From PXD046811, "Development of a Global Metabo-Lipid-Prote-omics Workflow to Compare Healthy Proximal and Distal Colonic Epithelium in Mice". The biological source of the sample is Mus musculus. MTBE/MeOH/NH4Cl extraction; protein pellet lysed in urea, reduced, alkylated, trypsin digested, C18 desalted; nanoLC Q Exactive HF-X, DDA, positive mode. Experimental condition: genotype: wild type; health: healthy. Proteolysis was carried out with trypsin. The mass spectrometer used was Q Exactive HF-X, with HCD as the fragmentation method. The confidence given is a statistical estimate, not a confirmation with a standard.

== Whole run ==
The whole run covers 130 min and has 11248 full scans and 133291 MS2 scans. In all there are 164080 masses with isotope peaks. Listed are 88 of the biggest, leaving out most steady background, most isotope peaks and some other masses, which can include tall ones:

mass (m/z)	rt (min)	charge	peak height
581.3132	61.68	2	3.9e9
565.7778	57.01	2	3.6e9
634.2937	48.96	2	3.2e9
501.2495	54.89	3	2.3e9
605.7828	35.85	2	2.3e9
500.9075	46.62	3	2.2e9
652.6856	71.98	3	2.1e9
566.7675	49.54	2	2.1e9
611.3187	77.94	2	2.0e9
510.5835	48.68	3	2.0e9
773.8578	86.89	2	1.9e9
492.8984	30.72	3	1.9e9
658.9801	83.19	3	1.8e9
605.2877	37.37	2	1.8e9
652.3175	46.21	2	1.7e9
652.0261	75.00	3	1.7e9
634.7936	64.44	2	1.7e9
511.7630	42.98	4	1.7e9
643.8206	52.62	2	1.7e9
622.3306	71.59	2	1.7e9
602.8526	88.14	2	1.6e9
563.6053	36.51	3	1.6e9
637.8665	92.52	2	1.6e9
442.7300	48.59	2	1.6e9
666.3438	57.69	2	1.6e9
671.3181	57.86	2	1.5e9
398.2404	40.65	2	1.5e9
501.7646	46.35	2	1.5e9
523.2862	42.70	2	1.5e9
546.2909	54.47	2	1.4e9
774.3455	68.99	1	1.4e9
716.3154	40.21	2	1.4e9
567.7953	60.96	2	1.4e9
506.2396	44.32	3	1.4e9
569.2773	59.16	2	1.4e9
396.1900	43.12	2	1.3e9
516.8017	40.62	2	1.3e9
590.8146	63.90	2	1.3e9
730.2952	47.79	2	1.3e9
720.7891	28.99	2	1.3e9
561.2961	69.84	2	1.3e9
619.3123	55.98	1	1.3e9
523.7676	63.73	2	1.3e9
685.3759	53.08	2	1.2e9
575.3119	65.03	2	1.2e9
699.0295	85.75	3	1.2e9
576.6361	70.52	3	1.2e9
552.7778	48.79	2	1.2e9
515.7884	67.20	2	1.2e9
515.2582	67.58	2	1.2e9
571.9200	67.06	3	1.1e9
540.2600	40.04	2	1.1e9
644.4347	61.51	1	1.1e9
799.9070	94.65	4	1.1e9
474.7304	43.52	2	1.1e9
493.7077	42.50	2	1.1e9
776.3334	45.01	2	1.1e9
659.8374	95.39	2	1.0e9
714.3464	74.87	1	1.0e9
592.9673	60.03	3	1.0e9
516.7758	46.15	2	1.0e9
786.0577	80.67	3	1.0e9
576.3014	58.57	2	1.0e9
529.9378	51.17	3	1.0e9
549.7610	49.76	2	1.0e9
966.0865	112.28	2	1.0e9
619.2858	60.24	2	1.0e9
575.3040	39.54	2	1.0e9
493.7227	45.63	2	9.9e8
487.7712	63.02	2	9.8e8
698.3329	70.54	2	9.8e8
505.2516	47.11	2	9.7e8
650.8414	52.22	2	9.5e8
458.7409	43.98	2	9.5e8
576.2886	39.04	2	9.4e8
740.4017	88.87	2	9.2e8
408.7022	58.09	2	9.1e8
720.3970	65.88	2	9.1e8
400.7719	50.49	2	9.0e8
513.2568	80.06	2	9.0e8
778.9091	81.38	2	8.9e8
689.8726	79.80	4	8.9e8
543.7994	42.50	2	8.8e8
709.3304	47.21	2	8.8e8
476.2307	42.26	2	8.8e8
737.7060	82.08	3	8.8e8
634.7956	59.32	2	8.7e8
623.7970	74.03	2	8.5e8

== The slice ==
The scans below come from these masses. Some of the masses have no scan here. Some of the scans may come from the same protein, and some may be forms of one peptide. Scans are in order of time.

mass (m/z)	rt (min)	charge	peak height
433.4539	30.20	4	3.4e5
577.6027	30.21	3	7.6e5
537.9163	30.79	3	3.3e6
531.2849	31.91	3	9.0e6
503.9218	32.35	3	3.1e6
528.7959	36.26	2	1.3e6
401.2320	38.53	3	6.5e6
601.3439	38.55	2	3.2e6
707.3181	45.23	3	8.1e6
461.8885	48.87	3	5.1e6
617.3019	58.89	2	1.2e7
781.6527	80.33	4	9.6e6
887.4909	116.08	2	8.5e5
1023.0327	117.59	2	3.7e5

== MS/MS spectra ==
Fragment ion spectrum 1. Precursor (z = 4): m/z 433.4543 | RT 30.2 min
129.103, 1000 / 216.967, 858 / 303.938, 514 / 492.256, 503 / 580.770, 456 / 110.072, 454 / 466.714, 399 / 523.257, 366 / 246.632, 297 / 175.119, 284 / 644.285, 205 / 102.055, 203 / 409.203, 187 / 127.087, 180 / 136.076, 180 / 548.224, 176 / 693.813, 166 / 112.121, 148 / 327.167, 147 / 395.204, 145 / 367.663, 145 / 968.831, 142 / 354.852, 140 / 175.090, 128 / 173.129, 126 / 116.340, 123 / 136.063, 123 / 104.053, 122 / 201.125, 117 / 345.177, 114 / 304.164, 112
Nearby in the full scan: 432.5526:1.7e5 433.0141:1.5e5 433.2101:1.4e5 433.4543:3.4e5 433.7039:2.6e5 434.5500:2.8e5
Peak identities: 175.119 = y1 +R, 409.203 = y7++, 466.714 = y8++ +D, 523.257 = y9++ +L, 580.770 = y10++ +D, 693.813 = y12++ +PE, 345.177 = b3 +TKD, 327.167 = b3-H2O, 102.055 = imm. E
Best candidate: TKDPEDLDREEGNGR (90%)

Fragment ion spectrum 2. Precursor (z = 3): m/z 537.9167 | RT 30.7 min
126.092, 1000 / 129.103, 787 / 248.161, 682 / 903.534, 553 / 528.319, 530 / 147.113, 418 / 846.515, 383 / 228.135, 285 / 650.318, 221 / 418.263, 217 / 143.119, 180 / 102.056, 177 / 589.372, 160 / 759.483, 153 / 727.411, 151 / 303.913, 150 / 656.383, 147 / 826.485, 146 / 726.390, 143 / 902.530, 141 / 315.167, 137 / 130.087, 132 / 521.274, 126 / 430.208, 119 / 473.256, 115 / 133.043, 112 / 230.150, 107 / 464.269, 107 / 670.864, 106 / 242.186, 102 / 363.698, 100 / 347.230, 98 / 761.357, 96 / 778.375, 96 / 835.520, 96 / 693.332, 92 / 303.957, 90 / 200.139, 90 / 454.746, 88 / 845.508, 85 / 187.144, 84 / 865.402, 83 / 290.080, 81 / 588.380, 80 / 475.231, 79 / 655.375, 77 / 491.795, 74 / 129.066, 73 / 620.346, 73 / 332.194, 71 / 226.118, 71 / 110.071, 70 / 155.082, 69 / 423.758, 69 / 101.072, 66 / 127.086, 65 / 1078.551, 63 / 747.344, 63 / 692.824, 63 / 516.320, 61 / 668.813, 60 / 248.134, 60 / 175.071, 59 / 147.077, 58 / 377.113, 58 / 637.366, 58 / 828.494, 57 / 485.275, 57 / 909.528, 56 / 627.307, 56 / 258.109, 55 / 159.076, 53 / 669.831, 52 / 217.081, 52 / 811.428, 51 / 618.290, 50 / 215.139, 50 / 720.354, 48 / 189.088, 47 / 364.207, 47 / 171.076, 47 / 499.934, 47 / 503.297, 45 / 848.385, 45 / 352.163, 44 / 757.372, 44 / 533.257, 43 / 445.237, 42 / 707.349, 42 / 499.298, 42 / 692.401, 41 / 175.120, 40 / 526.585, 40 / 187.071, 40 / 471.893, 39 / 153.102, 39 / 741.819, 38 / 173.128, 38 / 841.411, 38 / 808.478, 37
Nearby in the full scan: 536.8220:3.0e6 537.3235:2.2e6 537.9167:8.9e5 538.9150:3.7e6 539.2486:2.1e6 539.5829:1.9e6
Peak identities: 147.113 = y1 +K, 248.161 = y2 +T, 521.274 = y4 +C(cam)I, 650.318 = y5 +E, 778.375 = y6 +Q, 865.402 = y7 +S, 242.186 = b2 +LK, 618.290 = b5 +SEC(cam), 747.344 = b6 +E, 129.103 = y1-H2O, 130.087 = y1-NH3, 230.150 = y2-H2O, 761.357 = y6-NH3, 848.385 = y7-NH3, 101.072 = imm. Q, 102.056 = imm. E, 133.043 = imm. C(cam)
Best candidate: LKSEC(cam)ESQEC(cam)ITK (99%)

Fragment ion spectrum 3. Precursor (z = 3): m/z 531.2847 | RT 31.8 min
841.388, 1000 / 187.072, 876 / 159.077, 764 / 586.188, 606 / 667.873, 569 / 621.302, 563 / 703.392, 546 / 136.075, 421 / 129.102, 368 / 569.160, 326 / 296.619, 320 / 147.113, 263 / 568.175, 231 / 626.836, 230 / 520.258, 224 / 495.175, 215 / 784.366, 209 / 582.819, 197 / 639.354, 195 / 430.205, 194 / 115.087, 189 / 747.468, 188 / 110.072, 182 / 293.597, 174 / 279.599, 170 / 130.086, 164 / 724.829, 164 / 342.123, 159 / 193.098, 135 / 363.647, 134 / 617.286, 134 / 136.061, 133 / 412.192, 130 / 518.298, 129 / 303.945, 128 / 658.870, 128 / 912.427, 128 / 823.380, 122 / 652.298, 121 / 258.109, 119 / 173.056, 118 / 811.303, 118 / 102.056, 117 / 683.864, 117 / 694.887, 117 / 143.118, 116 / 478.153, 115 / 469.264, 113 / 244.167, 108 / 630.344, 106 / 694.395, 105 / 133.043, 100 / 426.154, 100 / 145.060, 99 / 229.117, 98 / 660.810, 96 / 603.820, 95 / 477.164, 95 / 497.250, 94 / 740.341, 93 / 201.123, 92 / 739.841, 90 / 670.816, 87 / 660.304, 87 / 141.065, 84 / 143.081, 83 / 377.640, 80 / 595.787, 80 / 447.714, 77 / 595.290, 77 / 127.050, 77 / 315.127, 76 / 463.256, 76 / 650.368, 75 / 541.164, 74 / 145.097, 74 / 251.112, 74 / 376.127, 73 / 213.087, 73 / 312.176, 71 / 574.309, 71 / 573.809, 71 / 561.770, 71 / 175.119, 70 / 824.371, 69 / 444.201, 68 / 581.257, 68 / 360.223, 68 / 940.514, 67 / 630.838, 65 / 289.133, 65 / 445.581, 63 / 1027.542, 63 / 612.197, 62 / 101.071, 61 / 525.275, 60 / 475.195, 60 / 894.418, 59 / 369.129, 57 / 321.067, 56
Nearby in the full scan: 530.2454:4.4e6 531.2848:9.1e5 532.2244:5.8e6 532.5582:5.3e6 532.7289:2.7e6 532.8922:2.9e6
Peak identities: 147.113 = y1 +K, 747.468 = y6, 518.298 = y8++ +C(cam)K, 582.819 = y9++ +E, 667.873 = y11++ +GL, 445.581 = y11+++, 703.392 = y12++ +A, 469.264 = y12+++, 187.072 = b2 +DA, 258.109 = b3 +A, 315.127 = b4 +G, 129.102 = y1-H2O, 130.086 = y1-NH3, 573.809 = y9-H2O++, 574.309 = y9-NH3++, 658.870 = y11-H2O++, 159.077 = a2, 102.056 = imm. E, 110.072 = imm. H, 133.043 = imm. C(cam)
Best candidate: DAAGLEC(cam)KPRPLHK (99%)
Likely co-fragmented peptide: QHC(cam)C(cam)PAGYTC(cam)NVK, charge 3, m/z 532.22; its peaks: 360.223 = y3, 426.154 = b3, 520.258 = y4, 586.188 = b4, 621.302 = y5, 784.366 = y6, 811.303 = b7, 841.388 = y7, 912.427 = y8

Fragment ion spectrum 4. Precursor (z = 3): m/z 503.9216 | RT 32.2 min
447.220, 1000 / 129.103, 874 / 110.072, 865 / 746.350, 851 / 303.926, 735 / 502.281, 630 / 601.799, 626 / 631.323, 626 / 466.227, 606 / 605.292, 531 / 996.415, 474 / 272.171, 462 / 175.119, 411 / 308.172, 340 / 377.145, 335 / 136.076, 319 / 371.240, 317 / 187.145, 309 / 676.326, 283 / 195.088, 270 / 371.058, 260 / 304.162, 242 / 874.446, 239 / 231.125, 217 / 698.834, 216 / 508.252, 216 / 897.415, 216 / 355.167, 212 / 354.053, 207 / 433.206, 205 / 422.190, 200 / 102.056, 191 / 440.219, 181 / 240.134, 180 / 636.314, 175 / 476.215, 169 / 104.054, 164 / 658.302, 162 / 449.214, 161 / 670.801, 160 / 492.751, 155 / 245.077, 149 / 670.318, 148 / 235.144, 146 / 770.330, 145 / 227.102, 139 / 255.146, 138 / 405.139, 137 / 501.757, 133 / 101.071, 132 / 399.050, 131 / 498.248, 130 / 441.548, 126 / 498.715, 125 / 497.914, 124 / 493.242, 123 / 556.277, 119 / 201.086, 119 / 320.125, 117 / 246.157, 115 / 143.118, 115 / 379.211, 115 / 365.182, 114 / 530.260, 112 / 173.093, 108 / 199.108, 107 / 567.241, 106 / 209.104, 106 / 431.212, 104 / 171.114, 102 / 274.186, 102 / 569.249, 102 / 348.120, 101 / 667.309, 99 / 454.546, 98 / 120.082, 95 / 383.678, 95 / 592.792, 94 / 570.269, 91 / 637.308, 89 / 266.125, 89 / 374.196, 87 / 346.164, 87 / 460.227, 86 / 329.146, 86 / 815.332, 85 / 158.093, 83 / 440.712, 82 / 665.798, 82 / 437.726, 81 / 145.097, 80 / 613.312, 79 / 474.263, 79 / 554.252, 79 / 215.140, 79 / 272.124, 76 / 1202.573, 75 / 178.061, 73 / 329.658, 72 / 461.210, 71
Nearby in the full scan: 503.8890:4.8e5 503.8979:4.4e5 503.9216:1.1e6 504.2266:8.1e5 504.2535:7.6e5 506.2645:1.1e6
Peak identities: 175.119 = y1 +R, 272.171 = y2 +P, 371.240 = y3 +V, 502.281 = y4 +M, 631.323 = y5 +E, 746.350 = y6 +D, 874.446 = y7 +K, 437.726 = y7++, 501.757 = y8++ +Q, 1202.573 = y10 +AE, 601.799 = y10++, 670.318 = y11++ +H, 447.220 = y11+++, 698.834 = y12++ +G, 466.227 = y12+++, 171.114 = b2 +LG, 308.172 = b3 +H, 379.211 = b4 +A, 508.252 = b5 +E, 636.314 = b6 +Q, 440.219 = b8++ +KD, 158.093 = y1-NH3, 255.146 = y2-NH3, 613.312 = y5-H2O, 492.751 = y8-H2O++, 493.242 = y8-NH3++, 592.792 = y10-H2O++, 374.196 = b7-NH3++, 431.212 = b8-H2O++, 143.118 = a2, 497.914 = p-H2O+++, 498.248 = p-NH3+++, 266.125 = internal GHA, 329.146 = internal AEQ, 101.071 = imm. Q, 102.056 = imm. E, 104.054 = imm. M, 110.072 = imm. H
Best candidate: LGHAEQKDEMVPR (99%)

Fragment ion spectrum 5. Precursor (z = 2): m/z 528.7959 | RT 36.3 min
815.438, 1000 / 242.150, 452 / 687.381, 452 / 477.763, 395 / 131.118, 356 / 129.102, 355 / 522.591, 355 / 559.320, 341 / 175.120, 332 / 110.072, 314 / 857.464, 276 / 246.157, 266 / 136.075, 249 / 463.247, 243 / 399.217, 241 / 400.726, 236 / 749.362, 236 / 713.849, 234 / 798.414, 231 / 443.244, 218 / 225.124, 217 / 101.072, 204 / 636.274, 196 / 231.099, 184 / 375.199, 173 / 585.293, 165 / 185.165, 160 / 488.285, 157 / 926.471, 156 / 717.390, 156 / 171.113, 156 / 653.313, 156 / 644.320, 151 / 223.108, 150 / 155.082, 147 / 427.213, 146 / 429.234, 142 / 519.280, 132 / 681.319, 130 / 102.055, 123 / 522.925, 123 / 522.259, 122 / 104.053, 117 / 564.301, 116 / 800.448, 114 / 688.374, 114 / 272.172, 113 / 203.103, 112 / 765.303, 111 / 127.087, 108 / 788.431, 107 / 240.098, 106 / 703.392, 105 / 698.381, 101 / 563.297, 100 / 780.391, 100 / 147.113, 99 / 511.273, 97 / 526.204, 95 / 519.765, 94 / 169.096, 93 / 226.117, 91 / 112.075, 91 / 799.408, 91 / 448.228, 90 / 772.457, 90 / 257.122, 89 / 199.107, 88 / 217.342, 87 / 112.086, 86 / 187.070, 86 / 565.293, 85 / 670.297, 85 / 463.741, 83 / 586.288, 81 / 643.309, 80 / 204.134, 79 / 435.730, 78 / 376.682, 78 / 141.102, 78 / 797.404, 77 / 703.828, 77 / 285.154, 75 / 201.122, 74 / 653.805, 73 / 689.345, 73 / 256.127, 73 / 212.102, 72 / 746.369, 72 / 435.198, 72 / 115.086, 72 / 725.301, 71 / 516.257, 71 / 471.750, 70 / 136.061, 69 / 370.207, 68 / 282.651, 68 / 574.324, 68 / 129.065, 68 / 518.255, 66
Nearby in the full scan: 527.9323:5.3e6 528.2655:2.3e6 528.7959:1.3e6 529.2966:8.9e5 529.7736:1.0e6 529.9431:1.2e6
Peak identities: 175.120 = y1 +R, 246.157 = y2 +A, 375.199 = y3 +E, 488.285 = y4 +L, 559.320 = y5 +A, 687.381 = y6 +Q, 815.438 = y7 +Q, 242.150 = b2 +LQ, 370.207 = b3 +Q, 798.414 = y7-NH3, 399.217 = y7-H2O++, 926.471 = y8-NH3, 463.247 = y8-H2O++, 463.741 = y8-NH3++, 225.124 = b2-NH3, 101.072 = imm. Q, 102.055 = imm. E, 112.086 = imm. R-NH3
Best candidate: LQQQALEAR (99%)

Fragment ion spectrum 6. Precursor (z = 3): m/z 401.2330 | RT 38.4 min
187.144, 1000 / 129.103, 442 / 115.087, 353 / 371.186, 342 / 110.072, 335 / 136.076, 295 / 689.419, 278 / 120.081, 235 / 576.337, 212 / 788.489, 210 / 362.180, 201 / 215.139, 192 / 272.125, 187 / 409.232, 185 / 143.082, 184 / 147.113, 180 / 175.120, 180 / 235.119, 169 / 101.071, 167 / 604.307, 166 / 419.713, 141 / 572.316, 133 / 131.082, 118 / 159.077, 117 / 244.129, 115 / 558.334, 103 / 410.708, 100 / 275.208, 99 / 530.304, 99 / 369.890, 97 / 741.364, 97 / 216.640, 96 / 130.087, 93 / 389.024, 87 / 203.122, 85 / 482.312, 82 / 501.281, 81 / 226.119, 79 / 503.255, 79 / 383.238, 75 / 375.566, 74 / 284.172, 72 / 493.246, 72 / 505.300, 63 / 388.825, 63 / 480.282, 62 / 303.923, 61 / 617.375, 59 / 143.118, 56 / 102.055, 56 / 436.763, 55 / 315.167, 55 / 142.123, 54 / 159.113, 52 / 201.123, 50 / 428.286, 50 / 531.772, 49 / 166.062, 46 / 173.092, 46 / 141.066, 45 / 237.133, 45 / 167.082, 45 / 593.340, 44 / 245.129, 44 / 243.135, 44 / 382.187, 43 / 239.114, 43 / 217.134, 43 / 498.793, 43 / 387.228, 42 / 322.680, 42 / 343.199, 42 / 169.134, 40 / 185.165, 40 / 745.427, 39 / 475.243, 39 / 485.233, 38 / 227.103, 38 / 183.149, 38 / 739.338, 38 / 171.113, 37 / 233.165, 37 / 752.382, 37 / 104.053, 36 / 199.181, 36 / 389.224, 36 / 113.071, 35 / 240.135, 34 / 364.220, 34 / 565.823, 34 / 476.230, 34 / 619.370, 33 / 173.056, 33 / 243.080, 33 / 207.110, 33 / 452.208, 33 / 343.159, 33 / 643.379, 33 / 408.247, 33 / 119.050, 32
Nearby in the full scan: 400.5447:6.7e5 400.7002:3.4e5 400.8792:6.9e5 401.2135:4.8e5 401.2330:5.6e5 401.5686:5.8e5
Peak identities: 147.113 = y1 +K, 275.208 = y2 +K, 505.300 = y4 +TE, 576.337 = y5 +A, 689.419 = y6 +L, 788.489 = y7 +V, 530.304 = y10++ +N(deam)GV, 565.823 = y11++ +A, 143.082 = b2 +AA, 129.103 = y1-H2O, 130.087 = y1-NH3, 387.228 = y3-NH3, 115.087 = a2, 102.055 = imm. E
Best candidate: AAN(deam)GVVLATEKK (95%)

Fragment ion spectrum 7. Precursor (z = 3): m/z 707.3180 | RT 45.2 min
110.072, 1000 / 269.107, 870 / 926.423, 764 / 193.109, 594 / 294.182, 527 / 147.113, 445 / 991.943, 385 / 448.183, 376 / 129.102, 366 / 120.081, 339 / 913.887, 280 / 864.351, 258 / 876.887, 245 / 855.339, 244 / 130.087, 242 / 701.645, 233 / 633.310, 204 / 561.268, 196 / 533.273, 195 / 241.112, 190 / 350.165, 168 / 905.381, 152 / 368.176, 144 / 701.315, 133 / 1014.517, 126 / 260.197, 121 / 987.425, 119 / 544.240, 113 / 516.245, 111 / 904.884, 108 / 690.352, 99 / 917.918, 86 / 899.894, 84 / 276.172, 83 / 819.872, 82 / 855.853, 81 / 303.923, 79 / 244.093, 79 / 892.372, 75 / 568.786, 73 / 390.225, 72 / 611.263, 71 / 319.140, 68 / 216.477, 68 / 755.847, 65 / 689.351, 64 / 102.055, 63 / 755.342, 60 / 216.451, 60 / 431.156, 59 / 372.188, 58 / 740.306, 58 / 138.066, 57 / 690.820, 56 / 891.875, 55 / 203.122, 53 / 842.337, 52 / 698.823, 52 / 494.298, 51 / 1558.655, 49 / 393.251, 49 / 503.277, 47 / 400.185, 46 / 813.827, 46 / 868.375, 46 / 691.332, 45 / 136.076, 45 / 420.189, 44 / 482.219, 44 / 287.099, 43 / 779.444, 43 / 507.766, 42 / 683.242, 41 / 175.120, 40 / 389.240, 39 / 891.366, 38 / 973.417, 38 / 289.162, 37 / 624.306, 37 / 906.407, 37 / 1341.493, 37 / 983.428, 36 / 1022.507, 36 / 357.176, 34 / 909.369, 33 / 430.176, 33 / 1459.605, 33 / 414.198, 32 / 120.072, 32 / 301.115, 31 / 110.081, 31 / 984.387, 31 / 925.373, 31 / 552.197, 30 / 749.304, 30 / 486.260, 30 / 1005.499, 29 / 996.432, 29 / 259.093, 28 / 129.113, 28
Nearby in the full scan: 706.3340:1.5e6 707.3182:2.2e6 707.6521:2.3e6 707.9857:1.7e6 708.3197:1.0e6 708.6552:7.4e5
Peak identities: 147.113 = y1 +K, 294.182 = y2 +F, 393.251 = y3 +V, 494.298 = y4 +T, 779.444 = y6 +RE, 390.225 = y6++, 568.786 = y9++ +NQD, 633.310 = y10++ +E, 690.820 = y11++ +D, 755.342 = y12++ +E, 819.872 = y13++ +E, 876.887 = y14++ +N, 926.423 = y15++ +V, 991.943 = y16++ +M, 269.107 = b2 +HM, 368.176 = b3 +V, 482.219 = b4 +N, 611.263 = b5 +E, 740.306 = b6 +E, 855.339 = b7 +D, 1341.493 = b11, 749.304 = b12++ +R, 813.827 = b13++ +E, 864.351 = b14++ +T, 913.887 = b15++ +V, 987.425 = b16++ +F, 129.102 = y1-H2O, 130.087 = y1-NH3, 276.172 = y2-H2O, 1005.499 = y8-NH3, 624.306 = y10-H2O++, 868.375 = y14-NH3++, 917.918 = y15-NH3++, 983.428 = y16-NH3++, 350.165 = b3-H2O, 904.884 = b15-H2O++, 905.381 = b15-NH3++, 241.112 = a2, 701.315 = p-H2O+++, 701.645 = p-NH3+++, 244.093 = internal NE, 259.093 = internal EE, 102.055 = imm. E, 110.072 = imm. H, 120.081 = imm. F, 129.113 = imm. R, 755.847 = y12++ isotope
Best candidate: HMVNEEDENQDRETVFK (99%)

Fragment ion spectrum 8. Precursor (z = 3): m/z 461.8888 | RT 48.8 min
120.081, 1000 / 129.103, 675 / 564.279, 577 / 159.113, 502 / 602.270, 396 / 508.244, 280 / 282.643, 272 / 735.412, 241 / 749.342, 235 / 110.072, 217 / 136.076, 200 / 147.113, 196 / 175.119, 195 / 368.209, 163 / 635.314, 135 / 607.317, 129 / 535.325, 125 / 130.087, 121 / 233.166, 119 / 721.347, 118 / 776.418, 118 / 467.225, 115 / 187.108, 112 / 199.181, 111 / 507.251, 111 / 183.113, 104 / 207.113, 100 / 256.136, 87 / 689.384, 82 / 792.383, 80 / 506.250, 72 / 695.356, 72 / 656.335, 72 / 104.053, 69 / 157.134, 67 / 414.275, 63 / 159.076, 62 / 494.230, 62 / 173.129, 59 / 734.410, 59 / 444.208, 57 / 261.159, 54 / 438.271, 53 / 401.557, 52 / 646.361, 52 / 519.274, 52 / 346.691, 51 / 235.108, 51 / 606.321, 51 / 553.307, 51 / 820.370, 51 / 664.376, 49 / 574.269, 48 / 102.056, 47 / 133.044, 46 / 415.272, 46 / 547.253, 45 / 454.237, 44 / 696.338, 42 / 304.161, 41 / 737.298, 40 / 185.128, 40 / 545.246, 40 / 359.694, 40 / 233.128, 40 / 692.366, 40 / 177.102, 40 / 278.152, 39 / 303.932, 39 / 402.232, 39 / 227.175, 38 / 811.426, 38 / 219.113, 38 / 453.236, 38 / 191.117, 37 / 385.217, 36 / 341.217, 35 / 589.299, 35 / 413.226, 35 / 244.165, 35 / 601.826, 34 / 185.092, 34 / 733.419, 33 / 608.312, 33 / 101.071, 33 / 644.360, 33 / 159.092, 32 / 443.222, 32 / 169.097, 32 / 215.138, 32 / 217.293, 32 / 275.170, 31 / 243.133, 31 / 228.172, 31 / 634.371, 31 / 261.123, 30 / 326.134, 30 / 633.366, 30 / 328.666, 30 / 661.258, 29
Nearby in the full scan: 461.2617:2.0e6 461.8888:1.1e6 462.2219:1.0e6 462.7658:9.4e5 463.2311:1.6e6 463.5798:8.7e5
Peak identities: 175.119 = y1 +R, 304.161 = y2 +E, 467.225 = y3 +Y, 564.279 = y4 +P, 282.643 = y4++, 635.314 = y5 +A, 385.217 = b3 +REV, 545.246 = b4 +C(cam), 602.270 = b5 +G, 749.342 = b6 +F, 820.370 = b7 +A, 547.253 = y4-NH3, 721.347 = a6, 792.383 = a7, 102.056 = imm. E, 120.081 = imm. F, 133.044 = imm. C(cam), 136.076 = imm. Y
Best candidate: REVC(cam)GFAPYER (99%)

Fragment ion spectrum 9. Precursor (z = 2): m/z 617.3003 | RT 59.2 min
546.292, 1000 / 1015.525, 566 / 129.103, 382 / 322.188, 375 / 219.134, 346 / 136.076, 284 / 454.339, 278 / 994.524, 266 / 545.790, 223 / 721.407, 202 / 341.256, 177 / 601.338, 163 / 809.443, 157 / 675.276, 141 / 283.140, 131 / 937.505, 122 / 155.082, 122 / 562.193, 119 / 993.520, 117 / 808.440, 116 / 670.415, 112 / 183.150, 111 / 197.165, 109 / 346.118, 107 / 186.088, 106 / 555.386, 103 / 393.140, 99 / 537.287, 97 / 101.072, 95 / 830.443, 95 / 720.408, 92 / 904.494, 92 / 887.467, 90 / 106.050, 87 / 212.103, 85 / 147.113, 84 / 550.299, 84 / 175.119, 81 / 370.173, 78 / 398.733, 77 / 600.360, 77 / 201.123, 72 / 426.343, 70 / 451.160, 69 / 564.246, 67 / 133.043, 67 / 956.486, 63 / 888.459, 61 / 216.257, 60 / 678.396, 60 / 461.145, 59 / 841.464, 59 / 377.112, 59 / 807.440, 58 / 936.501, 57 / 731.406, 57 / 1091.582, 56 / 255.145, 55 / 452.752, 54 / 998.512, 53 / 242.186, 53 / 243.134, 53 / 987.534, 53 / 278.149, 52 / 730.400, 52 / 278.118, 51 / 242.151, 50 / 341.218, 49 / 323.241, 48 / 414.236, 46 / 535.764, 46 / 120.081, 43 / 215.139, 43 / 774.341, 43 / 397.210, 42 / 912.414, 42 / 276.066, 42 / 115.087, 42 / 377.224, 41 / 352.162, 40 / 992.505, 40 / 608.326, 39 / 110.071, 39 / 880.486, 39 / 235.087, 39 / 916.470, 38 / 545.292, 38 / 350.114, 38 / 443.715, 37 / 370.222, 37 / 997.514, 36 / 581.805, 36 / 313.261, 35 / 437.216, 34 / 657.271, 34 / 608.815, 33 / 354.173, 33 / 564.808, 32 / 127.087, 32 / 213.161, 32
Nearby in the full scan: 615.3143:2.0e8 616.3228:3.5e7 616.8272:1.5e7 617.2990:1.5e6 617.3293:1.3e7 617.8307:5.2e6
Peak identities: 175.119 = y1 +R, 322.188 = y2 +F, 437.216 = y3 +D, 550.299 = y4 +L, 678.396 = y5 +K, 841.464 = y6 +Y, 956.486 = y7 +D, 535.764 = y8++ +N, 278.118 = b2 +YN, 393.140 = b3 +D, 912.414 = b7, 120.081 = imm. F, 136.076 = imm. Y
Best candidate: YNDYKLDFR (90%)
Likely co-fragmented peptide: KIVITDC(cam)GQLS, charge 2, m/z 617.33; its peaks: 106.050 = y1, 219.134 = y2, 242.186 = b2, 341.256 = b3, 454.339 = b4, 555.386 = b5, 564.246 = y5, 670.415 = b6, 830.443 = b7, 887.467 = b8, 1015.525 = b9

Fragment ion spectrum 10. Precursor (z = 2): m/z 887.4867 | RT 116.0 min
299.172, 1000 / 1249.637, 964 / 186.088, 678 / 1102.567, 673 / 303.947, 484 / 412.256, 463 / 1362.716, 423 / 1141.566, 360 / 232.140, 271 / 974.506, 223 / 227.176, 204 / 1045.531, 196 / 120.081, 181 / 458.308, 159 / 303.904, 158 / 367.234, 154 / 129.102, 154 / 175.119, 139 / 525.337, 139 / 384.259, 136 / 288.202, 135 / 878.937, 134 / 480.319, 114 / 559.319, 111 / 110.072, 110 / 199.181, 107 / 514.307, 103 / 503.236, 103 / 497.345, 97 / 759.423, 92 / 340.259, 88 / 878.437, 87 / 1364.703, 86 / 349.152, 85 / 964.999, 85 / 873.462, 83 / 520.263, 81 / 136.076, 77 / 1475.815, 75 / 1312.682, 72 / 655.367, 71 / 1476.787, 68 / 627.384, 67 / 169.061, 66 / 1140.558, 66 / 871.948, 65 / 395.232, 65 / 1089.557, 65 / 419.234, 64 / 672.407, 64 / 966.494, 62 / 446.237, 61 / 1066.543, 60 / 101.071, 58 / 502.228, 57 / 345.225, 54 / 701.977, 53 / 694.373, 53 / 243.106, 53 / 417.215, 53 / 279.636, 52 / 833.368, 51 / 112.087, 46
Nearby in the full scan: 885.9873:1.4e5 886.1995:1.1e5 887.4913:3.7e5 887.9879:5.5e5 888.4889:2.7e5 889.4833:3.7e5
Peak identities: 175.119 = y1 +R, 232.140 = y2 +G, 345.225 = y3 +I, 458.308 = y4 +L, 759.423 = y6 +WD, 873.462 = y7 +N, 974.506 = y8 +T, 1045.531 = y9 +A, 1102.567 = y10 +G, 1249.637 = y11 +F, 1362.716 = y12 +I, 1475.815 = y13 +L, 186.088 = b2 +GQ, 299.172 = b3 +L, 412.256 = b4 +L, 525.337 = b5 +I, 672.407 = b6 +F, 169.061 = b2-NH3, 395.232 = b4-NH3, 384.259 = a4, 497.345 = a5, 199.181 = internal LL-CO, 227.176 = internal LL, 340.259 = internal LLI, 101.071 = imm. Q, 112.087 = imm. R-NH3, 120.081 = imm. F
Best candidate: GQLLIFGATNWDLIGR (99%)

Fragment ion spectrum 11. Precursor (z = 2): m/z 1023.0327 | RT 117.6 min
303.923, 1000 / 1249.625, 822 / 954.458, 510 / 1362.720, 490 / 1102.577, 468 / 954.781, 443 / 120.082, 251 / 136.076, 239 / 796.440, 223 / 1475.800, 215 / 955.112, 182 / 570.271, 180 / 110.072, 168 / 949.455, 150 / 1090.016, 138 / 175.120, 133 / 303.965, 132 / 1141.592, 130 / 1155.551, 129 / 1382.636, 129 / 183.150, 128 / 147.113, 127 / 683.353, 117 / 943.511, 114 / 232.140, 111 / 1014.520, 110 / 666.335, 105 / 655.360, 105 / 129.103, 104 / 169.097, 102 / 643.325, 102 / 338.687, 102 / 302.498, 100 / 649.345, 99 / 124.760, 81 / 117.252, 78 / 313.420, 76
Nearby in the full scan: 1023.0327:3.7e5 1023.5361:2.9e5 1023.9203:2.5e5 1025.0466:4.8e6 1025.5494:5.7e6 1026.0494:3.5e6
Peak identities: 175.120 = y1 +R, 232.140 = y2 +G, 1102.577 = y10, 1249.625 = y11 +F, 1362.720 = y12 +I, 1475.800 = y13 +L, 570.271 = b5, 683.353 = b6 +L, 796.440 = b7 +I, 943.511 = b8 +F, 666.335 = b6-NH3, 655.360 = a6, 1014.520 = p-NH3++, 120.082 = imm. F
Best candidate: C(pyrocam)KGQLLIFGATNWDLIGR (35%)

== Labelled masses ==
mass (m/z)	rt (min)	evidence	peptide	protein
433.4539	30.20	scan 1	TKDPEDLDREEGNGR	Nexn
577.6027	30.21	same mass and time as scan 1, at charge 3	TKDPEDLDREEGNGR	Nexn
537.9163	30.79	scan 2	LKSEC(cam)ESQEC(cam)ITK	Lancl2
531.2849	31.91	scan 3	DAAGLEC(cam)KPRPLHK	Srrt
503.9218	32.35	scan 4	LGHAEQKDEMVPR	Rcc2
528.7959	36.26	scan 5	LQQQALEAR	Gadd45gip1
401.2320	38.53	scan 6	AAN(deam)GVVLATEKK	Psma2
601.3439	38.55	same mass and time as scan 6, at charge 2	AAN(deam)GVVLATEKK	Psma2
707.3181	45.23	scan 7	HMVNEEDENQDRETVFK	Nexn
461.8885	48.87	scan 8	REVC(cam)GFAPYER	Rpl36
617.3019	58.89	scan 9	YNDYKLDFR	Srrt
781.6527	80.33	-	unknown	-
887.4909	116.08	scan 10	GQLLIFGATNWDLIGR	Rcc2
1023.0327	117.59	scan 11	C(pyrocam)KGQLLIFGATNWDLIGR (only a guess)	Rcc2, if the peptide is right

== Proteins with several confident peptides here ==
- Scans 1 and 7: 2 peptides of Nexilin (Nexn, Q7TPW1). These scans cover residues 121-135 and 218-234 of its 607 residues.
- Scans 3 and 9: 2 peptides of Serrate RNA effector molecule homolog (Srrt, Q99MR6). These scans cover residues 172-180 and 405-418 of its 875 residues.
- Scans 4 and 10: 2 peptides of Protein RCC2 (Rcc2, Q8BK67). These scans cover residues 102-117 and 360-372 of its 520 residues. Scan 11 may belong here too.